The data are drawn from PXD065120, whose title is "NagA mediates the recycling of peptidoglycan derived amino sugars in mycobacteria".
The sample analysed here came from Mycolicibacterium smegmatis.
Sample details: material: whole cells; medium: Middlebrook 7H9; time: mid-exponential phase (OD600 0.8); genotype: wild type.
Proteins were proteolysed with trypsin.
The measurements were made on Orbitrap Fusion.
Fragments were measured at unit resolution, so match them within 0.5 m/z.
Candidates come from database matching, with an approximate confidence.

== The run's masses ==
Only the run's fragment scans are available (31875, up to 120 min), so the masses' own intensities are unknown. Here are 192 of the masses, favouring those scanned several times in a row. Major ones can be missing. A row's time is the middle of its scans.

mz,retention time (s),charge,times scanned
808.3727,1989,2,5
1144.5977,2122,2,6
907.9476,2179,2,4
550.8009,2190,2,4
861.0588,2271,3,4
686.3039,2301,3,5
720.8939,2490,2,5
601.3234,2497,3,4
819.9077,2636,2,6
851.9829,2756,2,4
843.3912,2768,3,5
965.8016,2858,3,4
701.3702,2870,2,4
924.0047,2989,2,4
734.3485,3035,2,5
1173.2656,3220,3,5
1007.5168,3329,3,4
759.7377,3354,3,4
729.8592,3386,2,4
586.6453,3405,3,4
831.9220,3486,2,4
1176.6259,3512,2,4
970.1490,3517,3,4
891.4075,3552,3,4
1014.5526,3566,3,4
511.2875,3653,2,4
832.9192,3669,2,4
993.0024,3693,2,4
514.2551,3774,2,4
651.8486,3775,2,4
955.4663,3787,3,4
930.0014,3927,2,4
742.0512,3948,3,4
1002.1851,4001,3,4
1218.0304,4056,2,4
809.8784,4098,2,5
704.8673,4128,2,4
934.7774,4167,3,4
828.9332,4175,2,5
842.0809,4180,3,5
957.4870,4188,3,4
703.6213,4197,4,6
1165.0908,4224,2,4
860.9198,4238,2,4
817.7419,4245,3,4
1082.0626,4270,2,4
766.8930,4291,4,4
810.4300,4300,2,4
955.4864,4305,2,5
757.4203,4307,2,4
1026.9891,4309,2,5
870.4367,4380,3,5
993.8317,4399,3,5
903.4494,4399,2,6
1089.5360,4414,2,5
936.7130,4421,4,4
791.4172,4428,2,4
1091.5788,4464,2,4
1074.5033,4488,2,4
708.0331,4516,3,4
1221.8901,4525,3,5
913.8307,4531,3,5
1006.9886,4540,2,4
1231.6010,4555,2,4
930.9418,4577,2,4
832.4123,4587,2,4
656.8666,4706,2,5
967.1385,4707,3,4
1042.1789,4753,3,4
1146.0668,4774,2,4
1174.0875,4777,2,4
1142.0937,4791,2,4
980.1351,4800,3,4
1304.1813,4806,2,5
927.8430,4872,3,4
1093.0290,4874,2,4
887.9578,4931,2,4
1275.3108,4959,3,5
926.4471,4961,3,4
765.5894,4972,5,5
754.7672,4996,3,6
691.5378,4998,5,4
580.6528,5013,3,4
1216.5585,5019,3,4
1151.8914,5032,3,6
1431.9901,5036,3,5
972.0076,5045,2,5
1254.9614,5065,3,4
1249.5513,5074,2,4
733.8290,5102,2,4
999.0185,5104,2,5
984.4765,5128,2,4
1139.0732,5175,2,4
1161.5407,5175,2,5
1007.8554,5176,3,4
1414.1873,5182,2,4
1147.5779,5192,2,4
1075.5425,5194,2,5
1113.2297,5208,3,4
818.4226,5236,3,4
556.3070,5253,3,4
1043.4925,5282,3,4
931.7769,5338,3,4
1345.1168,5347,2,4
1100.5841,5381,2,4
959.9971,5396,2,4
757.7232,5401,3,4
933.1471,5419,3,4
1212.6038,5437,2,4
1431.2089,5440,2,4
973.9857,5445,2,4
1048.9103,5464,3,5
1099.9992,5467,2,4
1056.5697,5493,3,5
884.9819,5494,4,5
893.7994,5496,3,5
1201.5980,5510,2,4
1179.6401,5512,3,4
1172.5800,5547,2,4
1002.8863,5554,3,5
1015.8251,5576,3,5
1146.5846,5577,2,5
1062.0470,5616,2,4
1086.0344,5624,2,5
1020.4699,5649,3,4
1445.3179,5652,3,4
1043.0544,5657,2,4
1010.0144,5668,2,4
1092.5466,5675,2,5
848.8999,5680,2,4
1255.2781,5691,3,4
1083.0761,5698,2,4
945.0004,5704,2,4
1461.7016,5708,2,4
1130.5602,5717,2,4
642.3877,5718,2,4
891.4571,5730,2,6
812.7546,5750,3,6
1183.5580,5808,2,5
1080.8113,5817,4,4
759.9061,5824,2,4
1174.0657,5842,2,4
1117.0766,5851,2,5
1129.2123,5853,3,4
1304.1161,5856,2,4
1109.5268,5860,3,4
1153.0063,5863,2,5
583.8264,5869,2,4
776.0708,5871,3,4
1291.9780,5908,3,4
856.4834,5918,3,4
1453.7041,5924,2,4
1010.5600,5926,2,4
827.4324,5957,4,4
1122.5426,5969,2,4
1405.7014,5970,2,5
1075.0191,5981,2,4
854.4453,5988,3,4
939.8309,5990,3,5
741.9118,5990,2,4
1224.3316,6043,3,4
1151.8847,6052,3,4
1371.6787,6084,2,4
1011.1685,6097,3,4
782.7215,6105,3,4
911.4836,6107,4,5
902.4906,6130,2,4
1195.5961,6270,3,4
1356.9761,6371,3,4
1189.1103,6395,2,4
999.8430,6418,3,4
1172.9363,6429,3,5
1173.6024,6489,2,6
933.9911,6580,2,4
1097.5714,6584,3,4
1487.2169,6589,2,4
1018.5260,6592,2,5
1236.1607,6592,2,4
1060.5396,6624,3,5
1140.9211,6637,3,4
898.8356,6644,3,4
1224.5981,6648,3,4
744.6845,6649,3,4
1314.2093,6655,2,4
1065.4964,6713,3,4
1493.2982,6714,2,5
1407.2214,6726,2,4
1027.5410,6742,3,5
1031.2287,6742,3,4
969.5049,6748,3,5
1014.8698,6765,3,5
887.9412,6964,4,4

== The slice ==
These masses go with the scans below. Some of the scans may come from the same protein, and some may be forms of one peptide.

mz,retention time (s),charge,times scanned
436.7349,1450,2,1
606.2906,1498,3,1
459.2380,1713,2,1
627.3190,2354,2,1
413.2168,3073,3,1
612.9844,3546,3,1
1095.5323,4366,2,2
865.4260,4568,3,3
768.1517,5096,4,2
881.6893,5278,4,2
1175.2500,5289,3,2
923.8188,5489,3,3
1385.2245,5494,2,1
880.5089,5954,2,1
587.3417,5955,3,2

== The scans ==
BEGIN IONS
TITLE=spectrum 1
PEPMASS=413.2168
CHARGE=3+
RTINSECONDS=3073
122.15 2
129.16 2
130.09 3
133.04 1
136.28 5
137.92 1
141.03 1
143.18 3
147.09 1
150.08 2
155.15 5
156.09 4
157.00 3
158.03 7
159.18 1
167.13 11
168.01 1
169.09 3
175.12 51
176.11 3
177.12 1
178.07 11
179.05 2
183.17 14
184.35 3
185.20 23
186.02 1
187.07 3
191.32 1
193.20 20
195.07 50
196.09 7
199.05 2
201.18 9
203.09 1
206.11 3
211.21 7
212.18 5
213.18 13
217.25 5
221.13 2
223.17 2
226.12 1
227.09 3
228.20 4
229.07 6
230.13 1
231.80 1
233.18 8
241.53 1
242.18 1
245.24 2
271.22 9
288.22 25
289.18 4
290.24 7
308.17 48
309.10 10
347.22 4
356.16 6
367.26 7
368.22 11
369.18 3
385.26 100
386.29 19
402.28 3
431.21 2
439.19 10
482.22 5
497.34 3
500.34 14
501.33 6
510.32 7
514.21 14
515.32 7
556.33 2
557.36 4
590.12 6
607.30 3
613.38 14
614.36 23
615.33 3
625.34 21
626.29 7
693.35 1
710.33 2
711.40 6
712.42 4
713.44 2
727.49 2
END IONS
Shortlist:
  GHLMADIDPLR, probability 99%
Ion assignments: 167.13 = a(2); 175.12 = y(1); 193.20 = y(3)^2; 195.07 = b(2); 271.22 = y(2)-NH3; 288.22 = y(2); 308.17 = b(3); 367.26 = y(3)-H2O; 368.22 = y(3)-NH3; 369.18 = y(3)-NH3 iso1; 385.26 = y(3); 386.29 = y(3) iso1; 439.19 = b(4); 500.34 = y(4); 501.33 = y(4) iso1; 510.32 = b(5); 607.30 = b(6)-H2O; 613.38 = y(5); 625.34 = b(6); 626.29 = b(6) iso1

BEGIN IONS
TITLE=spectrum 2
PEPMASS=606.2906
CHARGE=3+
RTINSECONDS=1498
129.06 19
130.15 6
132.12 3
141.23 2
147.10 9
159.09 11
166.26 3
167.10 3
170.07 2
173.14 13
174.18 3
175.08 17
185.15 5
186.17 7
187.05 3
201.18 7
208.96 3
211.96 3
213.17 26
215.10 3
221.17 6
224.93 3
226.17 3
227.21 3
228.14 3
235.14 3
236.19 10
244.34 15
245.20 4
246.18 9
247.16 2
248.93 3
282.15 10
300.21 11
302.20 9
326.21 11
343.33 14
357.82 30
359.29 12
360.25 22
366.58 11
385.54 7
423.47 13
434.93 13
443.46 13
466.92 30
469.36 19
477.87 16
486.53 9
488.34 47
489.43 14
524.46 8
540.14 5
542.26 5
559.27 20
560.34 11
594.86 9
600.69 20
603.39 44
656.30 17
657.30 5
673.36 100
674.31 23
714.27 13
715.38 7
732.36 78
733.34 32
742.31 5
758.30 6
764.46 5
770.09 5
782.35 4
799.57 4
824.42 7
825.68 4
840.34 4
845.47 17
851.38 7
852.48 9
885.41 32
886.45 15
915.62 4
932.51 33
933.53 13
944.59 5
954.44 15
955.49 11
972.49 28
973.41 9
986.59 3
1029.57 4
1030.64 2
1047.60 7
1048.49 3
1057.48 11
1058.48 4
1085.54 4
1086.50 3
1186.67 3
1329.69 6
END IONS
Shortlist:
  WRTDNPDSIEDKNAR, probability 99%
Ion assignments: 159.09 = imm W; 175.08 = y(1); 246.18 = y(2); 302.20 = y(5)^2; 326.21 = b(2)-NH3; 360.25 = y(3); 423.47 = y(7)^2; 443.46 = b(7)^2; 466.92 = y(8)^2; 477.87 = b(8)-H2O^2; 488.34 = y(4); 489.43 = y(4) iso1; 524.46 = y(9)^2; 542.26 = b(4)-NH3; 559.27 = b(4); 600.69 = precursor-H2O^3; 603.39 = y(5); 656.30 = b(5)-NH3 or b(11)-H2O^2; 673.36 = b(5); 674.31 = b(5) iso1; 732.36 = y(6); 733.34 = y(6) iso1; 845.47 = y(7); 885.41 = b(7); 886.45 = b(7) iso1; 932.51 = y(8); 933.53 = y(8) iso1; 954.44 = b(8)-H2O; 955.49 = b(8)-H2O iso1; 972.49 = b(8); 973.41 = b(8) iso1; 1029.57 = y(9)-H2O; 1030.64 = y(9)-H2O iso1; 1047.60 = y(9); 1048.49 = y(9) iso1; 1085.54 = b(9); 1086.50 = b(9) iso1; 1329.69 = b(11)

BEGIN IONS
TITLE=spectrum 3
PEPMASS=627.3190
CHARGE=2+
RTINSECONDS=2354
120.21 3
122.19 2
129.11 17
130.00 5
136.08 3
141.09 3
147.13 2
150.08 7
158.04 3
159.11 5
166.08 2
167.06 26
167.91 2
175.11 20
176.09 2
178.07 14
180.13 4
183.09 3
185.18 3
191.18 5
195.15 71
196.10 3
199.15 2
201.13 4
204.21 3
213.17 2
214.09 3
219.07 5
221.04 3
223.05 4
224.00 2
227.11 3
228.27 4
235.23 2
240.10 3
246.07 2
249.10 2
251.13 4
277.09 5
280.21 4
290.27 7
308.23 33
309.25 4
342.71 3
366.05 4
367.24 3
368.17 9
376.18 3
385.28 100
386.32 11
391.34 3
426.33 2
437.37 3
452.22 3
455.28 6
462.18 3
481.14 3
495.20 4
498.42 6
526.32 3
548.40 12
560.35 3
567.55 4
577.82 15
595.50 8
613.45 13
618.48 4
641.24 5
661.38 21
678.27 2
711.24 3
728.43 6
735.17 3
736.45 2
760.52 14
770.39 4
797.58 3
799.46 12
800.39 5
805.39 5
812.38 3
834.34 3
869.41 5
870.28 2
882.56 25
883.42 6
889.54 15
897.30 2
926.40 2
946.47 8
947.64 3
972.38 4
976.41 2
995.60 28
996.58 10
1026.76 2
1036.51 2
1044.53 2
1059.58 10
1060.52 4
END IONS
Compared with scan 1, the neutral mass is about 15.99 Da heavier. The peaks in common include that scan's b(2), b(3), y(1), y(3) and y(5). Moved by the same mass: scan 1's b(4) to 455.28, b(5) to 526.32, b(6) to 641.24.
Shortlist:
  GHLM[+15.9949]ADIDPLR, probability 99%
Ion assignments: 167.06 = a(2); 175.11 = y(1); 178.07 = b(2)-NH3; 195.15 = b(2); 280.21 = a(3); 290.27 = b(3)-H2O; 308.23 = b(3); 368.17 = y(3)-NH3; 385.28 = y(3); 386.32 = y(3) iso1; 455.28 = b(4); 526.32 = b(5); 613.45 = y(5); 641.24 = b(6); 728.43 = y(6); 736.45 = b(7)-H2O; 799.46 = y(7); 800.39 = y(7) iso1; 869.41 = b(8); 870.28 = b(8) iso1; 946.47 = y(8); 947.64 = y(8) iso1; 1059.58 = y(9); 1060.52 = y(9) iso1

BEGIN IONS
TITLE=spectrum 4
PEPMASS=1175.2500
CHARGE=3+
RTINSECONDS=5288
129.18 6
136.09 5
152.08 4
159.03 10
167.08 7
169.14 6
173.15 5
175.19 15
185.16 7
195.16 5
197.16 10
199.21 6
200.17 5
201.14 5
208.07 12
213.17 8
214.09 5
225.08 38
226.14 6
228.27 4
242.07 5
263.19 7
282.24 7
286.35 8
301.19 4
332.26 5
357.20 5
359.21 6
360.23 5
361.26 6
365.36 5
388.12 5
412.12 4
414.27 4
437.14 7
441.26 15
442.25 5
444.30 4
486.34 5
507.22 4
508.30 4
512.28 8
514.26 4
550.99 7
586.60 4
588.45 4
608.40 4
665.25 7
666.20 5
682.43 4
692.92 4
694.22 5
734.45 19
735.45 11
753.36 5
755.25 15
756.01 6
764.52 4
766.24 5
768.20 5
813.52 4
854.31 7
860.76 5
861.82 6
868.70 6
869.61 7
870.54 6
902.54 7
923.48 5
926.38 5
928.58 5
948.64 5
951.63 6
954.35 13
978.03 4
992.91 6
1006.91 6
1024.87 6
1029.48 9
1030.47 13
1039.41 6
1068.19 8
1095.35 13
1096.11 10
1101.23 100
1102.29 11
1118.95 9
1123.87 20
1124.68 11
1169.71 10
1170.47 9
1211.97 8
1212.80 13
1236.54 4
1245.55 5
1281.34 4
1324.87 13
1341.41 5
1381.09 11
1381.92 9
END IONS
Shortlist:
  SHPDLDVNSHGLTLWDLDREFKVDGFAGVQR, probability 90%
Ion assignments: 159.03 = imm W; 175.19 = y(1); 197.16 = a(2); 225.08 = b(2); 437.14 = b(4); 441.26 = y(4)-H2O; 512.28 = y(5)-H2O; 665.25 = b(6); 734.45 = y(7); 735.45 = y(7) iso1; 755.25 = y(13)^2; 764.52 = b(7); 948.64 = y(9); 1381.09 = y(24)^2

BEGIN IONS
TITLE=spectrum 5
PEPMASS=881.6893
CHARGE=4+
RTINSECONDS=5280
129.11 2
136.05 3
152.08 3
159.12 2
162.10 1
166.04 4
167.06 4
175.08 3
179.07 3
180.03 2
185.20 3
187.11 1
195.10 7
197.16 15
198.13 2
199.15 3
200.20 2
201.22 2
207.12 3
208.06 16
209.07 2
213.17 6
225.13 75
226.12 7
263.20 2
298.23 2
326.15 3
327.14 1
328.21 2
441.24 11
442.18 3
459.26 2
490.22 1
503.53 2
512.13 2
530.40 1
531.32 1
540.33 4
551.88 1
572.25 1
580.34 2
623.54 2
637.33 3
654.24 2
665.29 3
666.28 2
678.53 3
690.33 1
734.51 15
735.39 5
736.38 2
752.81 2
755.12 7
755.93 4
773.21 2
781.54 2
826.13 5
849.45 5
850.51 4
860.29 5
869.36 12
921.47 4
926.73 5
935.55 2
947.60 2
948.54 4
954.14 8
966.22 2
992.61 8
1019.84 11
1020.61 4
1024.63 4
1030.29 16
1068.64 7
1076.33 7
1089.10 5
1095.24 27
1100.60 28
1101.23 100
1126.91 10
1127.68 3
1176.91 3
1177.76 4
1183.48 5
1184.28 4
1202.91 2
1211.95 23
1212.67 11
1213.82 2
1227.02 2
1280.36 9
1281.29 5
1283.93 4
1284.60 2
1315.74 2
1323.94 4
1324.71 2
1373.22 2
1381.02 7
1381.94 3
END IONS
Same neutral mass as scan 4, at another charge and at about the same time. Recurring here: that scan's b(2), b(6), y(1), y(7) and y(9).
Shortlist:
  SHPDLDVNSHGLTLWDLDREFKVDGFAGVQR, probability 99%
Ion assignments: 175.08 = y(1); 197.16 = a(2); 207.12 = b(2)-H2O; 208.06 = b(2)-NH3; 225.13 = b(2); 441.24 = y(4)-H2O; 442.18 = y(4)-H2O iso1; 665.29 = b(6); 734.51 = y(7); 735.39 = y(7) iso1; 849.45 = y(8); 869.36 = y(15)^2; 926.73 = y(16)^2; 948.54 = y(9); 1019.84 = y(17)^2; 1030.29 = y(27)^3; 1100.60 = y(29)^3; 1126.91 = y(19)^2; 1211.95 = y(21)^2; 1280.36 = y(22)^2; 1323.94 = y(23)^2

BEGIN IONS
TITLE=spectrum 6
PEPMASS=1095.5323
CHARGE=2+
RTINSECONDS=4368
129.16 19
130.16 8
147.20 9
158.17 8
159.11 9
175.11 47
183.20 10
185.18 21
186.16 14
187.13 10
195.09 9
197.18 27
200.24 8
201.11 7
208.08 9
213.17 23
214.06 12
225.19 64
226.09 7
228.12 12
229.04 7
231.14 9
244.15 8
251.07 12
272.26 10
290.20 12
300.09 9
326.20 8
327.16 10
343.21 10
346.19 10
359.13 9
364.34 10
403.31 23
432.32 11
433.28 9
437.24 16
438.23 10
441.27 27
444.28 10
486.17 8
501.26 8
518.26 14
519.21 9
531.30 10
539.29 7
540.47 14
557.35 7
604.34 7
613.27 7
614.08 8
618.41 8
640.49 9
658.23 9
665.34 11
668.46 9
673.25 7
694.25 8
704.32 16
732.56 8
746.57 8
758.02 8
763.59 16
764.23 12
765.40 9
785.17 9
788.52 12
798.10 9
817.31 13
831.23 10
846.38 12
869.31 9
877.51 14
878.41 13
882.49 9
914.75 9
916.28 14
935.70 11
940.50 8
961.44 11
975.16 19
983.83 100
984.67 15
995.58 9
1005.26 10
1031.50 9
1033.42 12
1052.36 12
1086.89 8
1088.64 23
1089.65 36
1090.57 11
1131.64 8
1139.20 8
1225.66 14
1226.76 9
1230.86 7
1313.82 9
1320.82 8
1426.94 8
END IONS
Compared with scan 5, the neutral mass is about 1333.68 Da lighter. The peaks in common include that scan's b(2), b(6) and y(1). Moved by the same mass, divided by the ion's charge: that scan's y(22)^2 to 613.27 (y(10)^2 here).
Shortlist:
  SHPDLDVNSHGLTLWDLDR, probability 99%
Ion assignments: 158.17 = y(1)-NH3; 159.11 = imm W; 175.11 = y(1); 197.18 = a(2); 225.19 = b(2); 290.20 = y(2); 403.31 = y(3); 437.24 = b(4); 501.26 = y(4)-NH3; 518.26 = y(4); 604.34 = y(10)-H2O^2; 613.27 = y(10)^2; 665.34 = b(6); 704.32 = y(5); 763.59 = y(13)^2; 764.23 = b(7); 817.31 = y(6); 877.51 = y(15)^2; 878.41 = b(8); 983.83 = y(17)^2; 1031.50 = y(8); 1088.64 = y(9); 1225.66 = y(10); 1226.76 = y(10) iso1

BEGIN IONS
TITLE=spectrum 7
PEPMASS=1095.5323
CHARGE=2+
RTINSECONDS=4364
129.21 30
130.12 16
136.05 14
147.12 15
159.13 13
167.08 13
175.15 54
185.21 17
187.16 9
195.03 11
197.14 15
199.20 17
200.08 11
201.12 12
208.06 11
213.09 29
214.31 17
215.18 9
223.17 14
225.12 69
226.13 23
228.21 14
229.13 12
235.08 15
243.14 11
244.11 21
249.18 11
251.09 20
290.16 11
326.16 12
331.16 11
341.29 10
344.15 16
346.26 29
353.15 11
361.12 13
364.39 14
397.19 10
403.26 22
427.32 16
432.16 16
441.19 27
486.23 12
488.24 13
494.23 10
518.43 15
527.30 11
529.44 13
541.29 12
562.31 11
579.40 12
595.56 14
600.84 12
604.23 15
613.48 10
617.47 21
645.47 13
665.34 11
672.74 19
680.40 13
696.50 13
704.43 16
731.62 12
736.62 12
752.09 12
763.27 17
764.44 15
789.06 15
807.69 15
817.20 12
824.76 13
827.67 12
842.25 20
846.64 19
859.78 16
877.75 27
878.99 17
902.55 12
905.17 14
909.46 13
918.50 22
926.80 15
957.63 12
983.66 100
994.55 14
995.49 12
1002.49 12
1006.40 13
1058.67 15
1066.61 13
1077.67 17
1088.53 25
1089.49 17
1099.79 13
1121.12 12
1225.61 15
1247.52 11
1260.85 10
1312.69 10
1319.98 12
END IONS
Same precursor as scan 6 and at about the same time. Shared peaks include scan 6's y(2), y(3), y(4), y(5), y(9), y(10), y(10)^2 and y(17)^2.
Shortlist:
  SHPDLDVNSHGLTLWDLDR, probability 99%
Ion assignments: 159.13 = imm W; 175.15 = y(1); 197.14 = a(2); 225.12 = b(2); 290.16 = y(2); 403.26 = y(3); 518.43 = y(4); 613.48 = y(10)^2; 665.34 = b(6); 704.43 = y(5); 918.50 = y(7); 983.66 = y(17)^2; 1088.53 = y(9); 1089.49 = y(9) iso1; 1225.61 = y(10); 1312.69 = y(11)

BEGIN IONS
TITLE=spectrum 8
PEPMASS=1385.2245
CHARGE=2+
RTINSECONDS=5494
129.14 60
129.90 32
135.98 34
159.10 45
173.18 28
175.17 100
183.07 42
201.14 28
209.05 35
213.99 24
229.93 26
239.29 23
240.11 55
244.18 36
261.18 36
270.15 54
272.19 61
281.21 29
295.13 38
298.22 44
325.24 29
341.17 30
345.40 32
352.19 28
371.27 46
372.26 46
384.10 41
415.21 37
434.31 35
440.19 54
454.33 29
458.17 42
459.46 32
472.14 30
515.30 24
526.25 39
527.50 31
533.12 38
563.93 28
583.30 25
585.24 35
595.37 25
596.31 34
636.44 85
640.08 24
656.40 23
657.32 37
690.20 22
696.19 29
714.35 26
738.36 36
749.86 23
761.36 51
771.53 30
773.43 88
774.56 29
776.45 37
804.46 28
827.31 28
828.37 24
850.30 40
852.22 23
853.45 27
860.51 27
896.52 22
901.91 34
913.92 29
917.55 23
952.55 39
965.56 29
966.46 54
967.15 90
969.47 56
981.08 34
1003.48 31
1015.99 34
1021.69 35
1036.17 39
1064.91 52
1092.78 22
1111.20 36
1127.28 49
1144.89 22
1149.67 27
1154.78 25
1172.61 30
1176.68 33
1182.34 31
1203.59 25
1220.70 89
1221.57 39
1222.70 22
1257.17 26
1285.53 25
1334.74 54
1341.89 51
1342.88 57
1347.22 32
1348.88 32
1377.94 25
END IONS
Shortlist:
  LTAEDFSGVTISLTNPGTLGTVHSVPR, probability 99%
Ion assignments: 175.17 = y(1); 272.19 = y(2); 371.27 = y(3); 415.21 = b(4); 458.17 = y(4); 595.37 = y(5); 965.56 = y(9); 1003.48 = b(10)-H2O or y(20)^2; 1203.59 = b(12)-H2O; 1220.70 = y(12); 1334.74 = y(13)

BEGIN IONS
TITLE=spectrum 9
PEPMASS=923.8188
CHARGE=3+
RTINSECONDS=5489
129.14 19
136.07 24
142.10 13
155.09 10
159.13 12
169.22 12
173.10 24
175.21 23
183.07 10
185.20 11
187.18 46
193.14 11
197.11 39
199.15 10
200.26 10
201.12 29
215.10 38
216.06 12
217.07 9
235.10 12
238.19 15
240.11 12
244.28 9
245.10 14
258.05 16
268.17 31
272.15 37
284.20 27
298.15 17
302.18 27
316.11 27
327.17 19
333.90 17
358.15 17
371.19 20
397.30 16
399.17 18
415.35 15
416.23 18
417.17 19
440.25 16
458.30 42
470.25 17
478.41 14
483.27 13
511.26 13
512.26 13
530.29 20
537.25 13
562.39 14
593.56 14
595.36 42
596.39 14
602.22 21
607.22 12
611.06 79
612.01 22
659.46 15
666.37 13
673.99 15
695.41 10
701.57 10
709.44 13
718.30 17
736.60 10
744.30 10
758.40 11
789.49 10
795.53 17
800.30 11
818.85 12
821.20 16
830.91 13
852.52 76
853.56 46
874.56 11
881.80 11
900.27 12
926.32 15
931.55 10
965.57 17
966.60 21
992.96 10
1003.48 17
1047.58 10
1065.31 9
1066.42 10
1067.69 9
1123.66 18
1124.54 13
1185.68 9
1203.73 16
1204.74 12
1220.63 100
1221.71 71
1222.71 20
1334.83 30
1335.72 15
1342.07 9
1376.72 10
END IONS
Same neutral mass as scan 8, at another charge and at about the same time. Shared peaks include scan 8's b(4), y(1), y(2), y(3), y(4), y(5), y(9) and y(12).
Shortlist:
  LTAEDFSGVTISLTNPGTLGTVHSVPR, probability 99%
Ion assignments: 175.21 = y(1); 187.18 = a(2); 197.11 = b(2)-H2O; 215.10 = b(2); 268.17 = b(3)-H2O; 272.15 = y(2); 371.19 = y(3); 397.30 = b(4)-H2O; 415.35 = b(4); 458.30 = y(4); 512.26 = b(5)-H2O; 530.29 = b(5); 595.36 = y(5); 596.39 = y(5) iso1; 611.06 = y(12)^2; 718.30 = y(14)^2 or b(14)^2; 795.53 = y(7); 818.85 = y(16)^2; 852.52 = y(8); 853.56 = y(8) iso1; 965.57 = y(9); 1003.48 = b(10)-H2O or y(20)^2; 1123.66 = y(11); 1124.54 = y(11) iso1; 1203.73 = y(12)-NH3 or b(12)-H2O; 1220.63 = y(12); 1334.83 = y(13) or b(13)

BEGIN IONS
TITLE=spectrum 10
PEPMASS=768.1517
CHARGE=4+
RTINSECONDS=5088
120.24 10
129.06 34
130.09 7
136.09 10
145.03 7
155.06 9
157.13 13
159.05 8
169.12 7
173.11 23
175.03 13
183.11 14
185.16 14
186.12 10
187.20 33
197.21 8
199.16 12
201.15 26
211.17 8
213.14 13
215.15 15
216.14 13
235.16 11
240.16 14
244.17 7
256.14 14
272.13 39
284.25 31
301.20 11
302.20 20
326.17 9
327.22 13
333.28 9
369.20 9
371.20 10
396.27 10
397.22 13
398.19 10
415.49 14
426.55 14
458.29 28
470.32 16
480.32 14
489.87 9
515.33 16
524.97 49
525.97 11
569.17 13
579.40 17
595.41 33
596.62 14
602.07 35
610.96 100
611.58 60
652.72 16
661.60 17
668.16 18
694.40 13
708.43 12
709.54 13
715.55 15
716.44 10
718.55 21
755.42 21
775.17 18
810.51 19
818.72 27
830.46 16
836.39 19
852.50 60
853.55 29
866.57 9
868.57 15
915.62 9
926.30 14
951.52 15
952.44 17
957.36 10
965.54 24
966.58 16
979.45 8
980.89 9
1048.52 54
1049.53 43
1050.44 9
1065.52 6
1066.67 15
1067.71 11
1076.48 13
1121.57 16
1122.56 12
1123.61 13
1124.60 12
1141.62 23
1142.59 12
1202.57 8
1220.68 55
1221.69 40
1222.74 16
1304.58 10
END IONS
Compared with scan 9, this peptide measures about 300.14 Da heavier. Shared peaks include that scan's y(3), y(4), y(5), y(8), y(9), y(11), y(12) and y(16)^2. Moved by the same mass: that scan's b(2) to 515.33 (b(5) here), b(5) to 830.46 (b(8) here).
Shortlist:
  DGKLTAEDFSGVTISLTNPGTLGTVHSVPR, probability 99%
Ion assignments: 120.24 = imm F; 145.03 = a(2); 155.06 = b(2)-H2O; 157.13 = y(1)-H2O; 173.11 = b(2); 175.03 = y(1); 272.13 = y(2); 301.20 = b(3); 371.20 = y(3); 396.27 = b(4)-H2O; 397.22 = b(4)-NH3; 458.29 = y(4); 515.33 = b(5); 595.41 = y(5); 610.96 = b(12)^2 or y(12)^2; 694.40 = y(6); 775.17 = y(15)^2; 818.72 = y(16)^2; 830.46 = b(8); 852.50 = y(8); 853.55 = y(8) iso1; 868.57 = b(17)^2; 965.54 = y(9); 966.58 = y(9) iso1; 1066.67 = y(10); 1067.71 = y(10) iso1; 1121.57 = b(11); 1122.56 = b(11) iso1; 1123.61 = y(11); 1124.60 = y(11) iso1; 1202.57 = b(12)-H2O; 1220.68 = y(12); 1221.69 = y(12) iso1; 1304.58 = b(13)-NH3

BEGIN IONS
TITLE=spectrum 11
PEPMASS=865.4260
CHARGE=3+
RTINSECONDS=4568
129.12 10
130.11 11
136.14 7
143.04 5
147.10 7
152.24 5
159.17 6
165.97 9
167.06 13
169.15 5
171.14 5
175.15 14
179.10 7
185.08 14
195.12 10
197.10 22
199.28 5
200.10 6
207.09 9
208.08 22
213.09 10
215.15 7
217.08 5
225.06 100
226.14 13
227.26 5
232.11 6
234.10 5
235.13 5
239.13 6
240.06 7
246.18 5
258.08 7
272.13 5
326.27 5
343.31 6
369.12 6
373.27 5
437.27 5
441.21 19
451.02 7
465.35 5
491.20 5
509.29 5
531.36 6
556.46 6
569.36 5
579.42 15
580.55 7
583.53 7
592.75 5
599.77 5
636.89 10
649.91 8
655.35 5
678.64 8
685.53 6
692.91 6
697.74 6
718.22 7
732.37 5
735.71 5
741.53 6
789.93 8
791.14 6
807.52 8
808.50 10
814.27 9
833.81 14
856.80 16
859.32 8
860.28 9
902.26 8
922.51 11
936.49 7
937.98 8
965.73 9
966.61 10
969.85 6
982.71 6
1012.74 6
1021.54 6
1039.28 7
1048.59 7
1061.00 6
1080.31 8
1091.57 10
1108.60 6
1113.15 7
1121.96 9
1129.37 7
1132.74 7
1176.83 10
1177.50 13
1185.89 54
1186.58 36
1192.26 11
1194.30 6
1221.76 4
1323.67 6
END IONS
Relative to scan 6, this peptide measures about 404.21 Da heavier. The peaks in common include that scan's b(2) and b(4). Shifted by that mass: that scan's y(1) to 579.42 (y(4) here), y(3) to 807.52 (y(6) here), y(4) to 922.51 (y(7) here), y(5) to 1108.60 (y(8) here), y(6) to 1221.76 (y(9) here).
Shortlist:
  SHPDLDVNSHGLTLWDLDREFK, probability 99%
Ion assignments: 129.12 = y(1)-H2O; 130.11 = y(1)-NH3; 147.10 = y(1); 159.17 = imm W; 197.10 = a(2); 207.09 = b(2)-H2O; 225.06 = b(2); 437.27 = b(4); 579.42 = y(4); 636.89 = b(12)^2; 678.64 = b(13)-H2O^2; 807.52 = y(6); 859.32 = y(14)^2; 860.28 = b(8)-H2O; 922.51 = y(7); 965.73 = y(16)^2; 1091.57 = y(8)-NH3; 1108.60 = y(8); 1176.83 = y(20)-H2O^2; 1185.89 = y(20)^2; 1221.76 = y(9)

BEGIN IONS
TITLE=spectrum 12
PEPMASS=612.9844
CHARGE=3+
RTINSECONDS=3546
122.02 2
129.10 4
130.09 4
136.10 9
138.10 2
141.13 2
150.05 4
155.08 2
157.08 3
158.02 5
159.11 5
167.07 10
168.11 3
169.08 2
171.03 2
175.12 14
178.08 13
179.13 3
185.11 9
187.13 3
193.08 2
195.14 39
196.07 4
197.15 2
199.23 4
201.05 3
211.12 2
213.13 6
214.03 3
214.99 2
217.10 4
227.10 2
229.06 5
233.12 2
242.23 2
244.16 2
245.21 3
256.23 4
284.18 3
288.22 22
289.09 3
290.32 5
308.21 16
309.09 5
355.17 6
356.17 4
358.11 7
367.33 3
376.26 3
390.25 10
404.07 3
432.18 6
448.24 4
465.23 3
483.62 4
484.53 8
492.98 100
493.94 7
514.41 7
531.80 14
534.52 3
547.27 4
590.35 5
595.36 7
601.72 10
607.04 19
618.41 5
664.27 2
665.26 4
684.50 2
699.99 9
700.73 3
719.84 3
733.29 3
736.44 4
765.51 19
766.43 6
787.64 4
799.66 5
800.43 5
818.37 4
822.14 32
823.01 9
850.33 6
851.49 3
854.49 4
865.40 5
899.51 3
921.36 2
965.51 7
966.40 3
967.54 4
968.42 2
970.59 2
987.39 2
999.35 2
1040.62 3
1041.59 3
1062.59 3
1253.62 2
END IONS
Relative to scan 1, this peptide measures about 599.30 Da heavier. Shared peaks include that scan's b(2), b(3) and y(1). Shifted by that mass, divided by the ion's charge: scan 1's y(3)^2 to 492.98 (y(8)^2 here).
Shortlist:
  GHLMADIDPLRLDNTR, probability 99%
Ion assignments: 167.07 = a(2); 175.12 = y(1); 178.08 = b(2)-NH3; 195.14 = b(2); 308.21 = b(3); 390.25 = y(3); 492.98 = y(8)^2; 601.72 = b(11)-H2O^2 or b(11)-NH3^2; 618.41 = y(5); 699.99 = y(12)^2; 765.51 = y(13)^2; 822.14 = y(14)^2

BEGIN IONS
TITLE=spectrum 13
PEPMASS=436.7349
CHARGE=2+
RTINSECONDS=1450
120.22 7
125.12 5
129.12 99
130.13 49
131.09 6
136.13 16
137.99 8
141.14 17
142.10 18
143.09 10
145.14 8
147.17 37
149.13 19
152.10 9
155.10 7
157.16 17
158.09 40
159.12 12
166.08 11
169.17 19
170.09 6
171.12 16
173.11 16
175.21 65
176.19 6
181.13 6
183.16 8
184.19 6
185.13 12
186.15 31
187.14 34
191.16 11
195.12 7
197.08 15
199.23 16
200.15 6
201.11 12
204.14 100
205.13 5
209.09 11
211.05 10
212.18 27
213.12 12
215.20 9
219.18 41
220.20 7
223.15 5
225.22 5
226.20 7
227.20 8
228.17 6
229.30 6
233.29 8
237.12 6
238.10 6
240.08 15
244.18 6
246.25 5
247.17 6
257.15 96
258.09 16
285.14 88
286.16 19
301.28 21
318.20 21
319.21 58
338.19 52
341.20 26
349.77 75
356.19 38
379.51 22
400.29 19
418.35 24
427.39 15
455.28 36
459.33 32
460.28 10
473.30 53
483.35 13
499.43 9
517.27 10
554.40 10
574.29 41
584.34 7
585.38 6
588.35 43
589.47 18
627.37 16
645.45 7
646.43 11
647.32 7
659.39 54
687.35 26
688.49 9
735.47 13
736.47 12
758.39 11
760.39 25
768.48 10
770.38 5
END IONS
Shortlist:
  HFAVVDGK, probability 99%
Ion assignments: 120.22 = imm F; 129.12 = y(1)-H2O; 147.17 = y(1); 186.15 = y(2)-H2O; 204.14 = y(2); 257.15 = a(2); 285.14 = b(2); 319.21 = y(3); 338.19 = b(3)-H2O; 356.19 = b(3); 418.35 = y(4); 455.28 = b(4); 517.27 = y(5); 554.40 = b(5); 588.35 = y(6); 589.47 = y(6) iso1; 735.47 = y(7)

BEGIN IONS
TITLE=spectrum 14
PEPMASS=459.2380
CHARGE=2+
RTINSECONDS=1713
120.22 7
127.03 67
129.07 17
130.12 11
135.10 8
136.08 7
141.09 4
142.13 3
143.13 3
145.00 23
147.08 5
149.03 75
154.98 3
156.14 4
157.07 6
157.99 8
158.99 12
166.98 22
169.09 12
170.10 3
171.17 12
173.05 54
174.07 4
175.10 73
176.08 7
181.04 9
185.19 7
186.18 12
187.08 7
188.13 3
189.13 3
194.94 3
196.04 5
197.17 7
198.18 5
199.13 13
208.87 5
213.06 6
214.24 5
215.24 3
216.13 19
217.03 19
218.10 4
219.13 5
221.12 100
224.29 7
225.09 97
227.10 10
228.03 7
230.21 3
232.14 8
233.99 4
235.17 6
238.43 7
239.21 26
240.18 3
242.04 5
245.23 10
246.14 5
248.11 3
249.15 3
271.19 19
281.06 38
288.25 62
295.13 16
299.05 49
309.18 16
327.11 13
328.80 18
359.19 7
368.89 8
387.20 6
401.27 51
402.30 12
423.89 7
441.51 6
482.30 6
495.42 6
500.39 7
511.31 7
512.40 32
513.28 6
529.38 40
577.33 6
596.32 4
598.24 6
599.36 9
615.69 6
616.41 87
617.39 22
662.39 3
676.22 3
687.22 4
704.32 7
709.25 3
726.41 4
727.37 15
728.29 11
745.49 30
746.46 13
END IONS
Shortlist:
  GDESQILR, probability 99%
Ion assignments: 145.00 = a(2); 154.98 = b(2)-H2O; 173.05 = b(2); 175.10 = y(1); 271.19 = y(2)-NH3; 288.25 = y(2); 401.27 = y(3); 402.30 = y(3) iso1; 529.38 = y(4); 599.36 = y(5)-NH3; 616.41 = y(5); 617.39 = y(5) iso1; 726.41 = b(7)-NH3; 745.49 = y(6); 746.46 = y(6) iso1

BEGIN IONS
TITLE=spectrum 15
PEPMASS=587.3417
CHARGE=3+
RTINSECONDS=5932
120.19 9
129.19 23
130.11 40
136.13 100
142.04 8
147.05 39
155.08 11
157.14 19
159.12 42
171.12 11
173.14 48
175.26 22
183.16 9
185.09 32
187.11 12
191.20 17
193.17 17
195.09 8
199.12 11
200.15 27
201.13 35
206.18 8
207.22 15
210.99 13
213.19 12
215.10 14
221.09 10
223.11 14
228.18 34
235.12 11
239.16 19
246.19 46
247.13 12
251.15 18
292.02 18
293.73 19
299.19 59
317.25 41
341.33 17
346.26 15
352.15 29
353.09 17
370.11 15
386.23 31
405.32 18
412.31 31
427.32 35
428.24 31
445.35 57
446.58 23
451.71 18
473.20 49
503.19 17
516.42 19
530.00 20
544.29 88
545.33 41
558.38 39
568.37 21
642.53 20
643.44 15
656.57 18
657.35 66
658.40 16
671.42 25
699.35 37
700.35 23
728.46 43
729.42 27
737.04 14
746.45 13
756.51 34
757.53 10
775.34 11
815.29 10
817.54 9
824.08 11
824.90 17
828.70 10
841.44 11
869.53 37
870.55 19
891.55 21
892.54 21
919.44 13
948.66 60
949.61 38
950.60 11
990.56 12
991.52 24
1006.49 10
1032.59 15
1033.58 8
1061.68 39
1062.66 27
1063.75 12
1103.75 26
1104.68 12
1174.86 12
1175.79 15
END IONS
Shortlist:
  ISFTHLLGYAIVQAVK, probability 99%
Ion assignments: 120.19 = imm F; 136.13 = imm Y; 147.05 = y(1); 159.12 = y(3)^2; 173.14 = a(2); 183.16 = b(2)-H2O; 201.13 = b(2); 223.11 = y(4)^2; 228.18 = y(2)-H2O; 246.19 = y(2); 293.73 = b(5)^2; 299.19 = y(3)-H2O; 317.25 = y(3); 427.32 = y(4)-H2O; 445.35 = y(4); 544.29 = y(5); 545.33 = y(5) iso1; 656.57 = y(12)^2; 657.35 = y(6); 671.42 = a(6); 699.35 = b(6); 728.46 = y(7); 824.08 = y(15)^2; 869.53 = b(8); 870.55 = b(8) iso1; 891.55 = y(8); 948.66 = y(9); 949.61 = y(9) iso1; 1032.59 = b(9); 1033.58 = b(9) iso1; 1061.68 = y(10); 1062.66 = y(10) iso1

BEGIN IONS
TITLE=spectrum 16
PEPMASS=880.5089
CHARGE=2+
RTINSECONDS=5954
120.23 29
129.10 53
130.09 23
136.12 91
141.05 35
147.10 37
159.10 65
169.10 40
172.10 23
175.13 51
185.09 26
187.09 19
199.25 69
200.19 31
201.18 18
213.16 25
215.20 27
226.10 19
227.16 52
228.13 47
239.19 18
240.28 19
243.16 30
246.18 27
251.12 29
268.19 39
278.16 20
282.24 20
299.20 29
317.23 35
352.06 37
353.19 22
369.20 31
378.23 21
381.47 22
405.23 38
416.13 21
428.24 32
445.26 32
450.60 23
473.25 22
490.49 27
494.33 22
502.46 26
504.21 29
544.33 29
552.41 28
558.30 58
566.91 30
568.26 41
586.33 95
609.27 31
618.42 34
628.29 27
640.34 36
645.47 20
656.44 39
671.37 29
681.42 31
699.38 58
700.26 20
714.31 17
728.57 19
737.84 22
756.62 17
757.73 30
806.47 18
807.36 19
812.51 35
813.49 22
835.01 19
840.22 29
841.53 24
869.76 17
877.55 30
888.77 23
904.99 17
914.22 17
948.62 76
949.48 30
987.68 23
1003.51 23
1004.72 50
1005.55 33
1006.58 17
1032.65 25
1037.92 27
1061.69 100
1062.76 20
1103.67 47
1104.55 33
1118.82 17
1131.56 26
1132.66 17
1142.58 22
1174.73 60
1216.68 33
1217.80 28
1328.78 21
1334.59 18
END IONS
Same neutral mass as scan 15, in a different charge state and at about the same time. The peaks in common include that scan's y(2), y(3), y(4), y(5), y(7), y(9), y(10) and y(12)^2.
Shortlist:
  ISFTHLLGYAIVQAVK, probability 99%
Ion assignments: 120.23 = imm F; 129.10 = y(1)-H2O; 136.12 = imm Y; 147.10 = y(1); 201.18 = b(2); 246.18 = y(2); 299.20 = y(3)-H2O; 317.23 = y(3); 445.26 = y(4); 544.33 = y(5); 558.30 = a(5); 568.26 = b(5)-H2O; 586.33 = b(5); 656.44 = y(12)^2; 671.37 = a(6); 681.42 = b(6)-H2O; 699.38 = b(6); 700.26 = b(6) iso1; 728.57 = y(7); 812.51 = b(7); 813.49 = b(7) iso1; 841.53 = a(8); 948.62 = y(9); 949.48 = y(9) iso1; 1032.65 = b(9); 1061.69 = y(10); 1062.76 = y(10) iso1; 1103.67 = b(10); 1104.55 = b(10) iso1; 1174.73 = y(11); 1216.68 = b(11); 1217.80 = b(11) iso1

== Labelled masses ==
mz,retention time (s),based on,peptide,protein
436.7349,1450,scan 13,HFAVVDGK,kgd
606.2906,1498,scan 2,WRTDNPDSIEDKNAR,kgd
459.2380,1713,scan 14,GDESQILR,kgd
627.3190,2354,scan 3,GHLM[+15.9949]ADIDPLR,kgd
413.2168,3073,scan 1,GHLMADIDPLR,kgd
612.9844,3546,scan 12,GHLMADIDPLRLDNTR,kgd
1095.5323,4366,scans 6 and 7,SHPDLDVNSHGLTLWDLDR,kgd
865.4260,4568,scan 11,SHPDLDVNSHGLTLWDLDREFK,kgd
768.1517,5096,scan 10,DGKLTAEDFSGVTISLTNPGTLGTVHSVPR,kgd
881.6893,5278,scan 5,SHPDLDVNSHGLTLWDLDREFKVDGFAGVQR,kgd
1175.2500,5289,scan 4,SHPDLDVNSHGLTLWDLDREFKVDGFAGVQR,kgd
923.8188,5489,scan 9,LTAEDFSGVTISLTNPGTLGTVHSVPR,kgd
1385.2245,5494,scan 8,LTAEDFSGVTISLTNPGTLGTVHSVPR,kgd
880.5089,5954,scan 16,ISFTHLLGYAIVQAVK,kgd
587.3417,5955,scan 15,ISFTHLLGYAIVQAVK,kgd

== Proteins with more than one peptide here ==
- Scans 1, 2, 3, 4, 5, 6, 7, 8, 9, 10, 11, 12, 13, 14, 15 and 16: 11 peptides of Multifunctional 2-oxoglutarate metabolism enzyme (kgd, A0R2B1). These scans cover residues 99-106, 155-170, 178-185, 240-269, 355-369, 381-396 and 399-429 of its 1227 residues.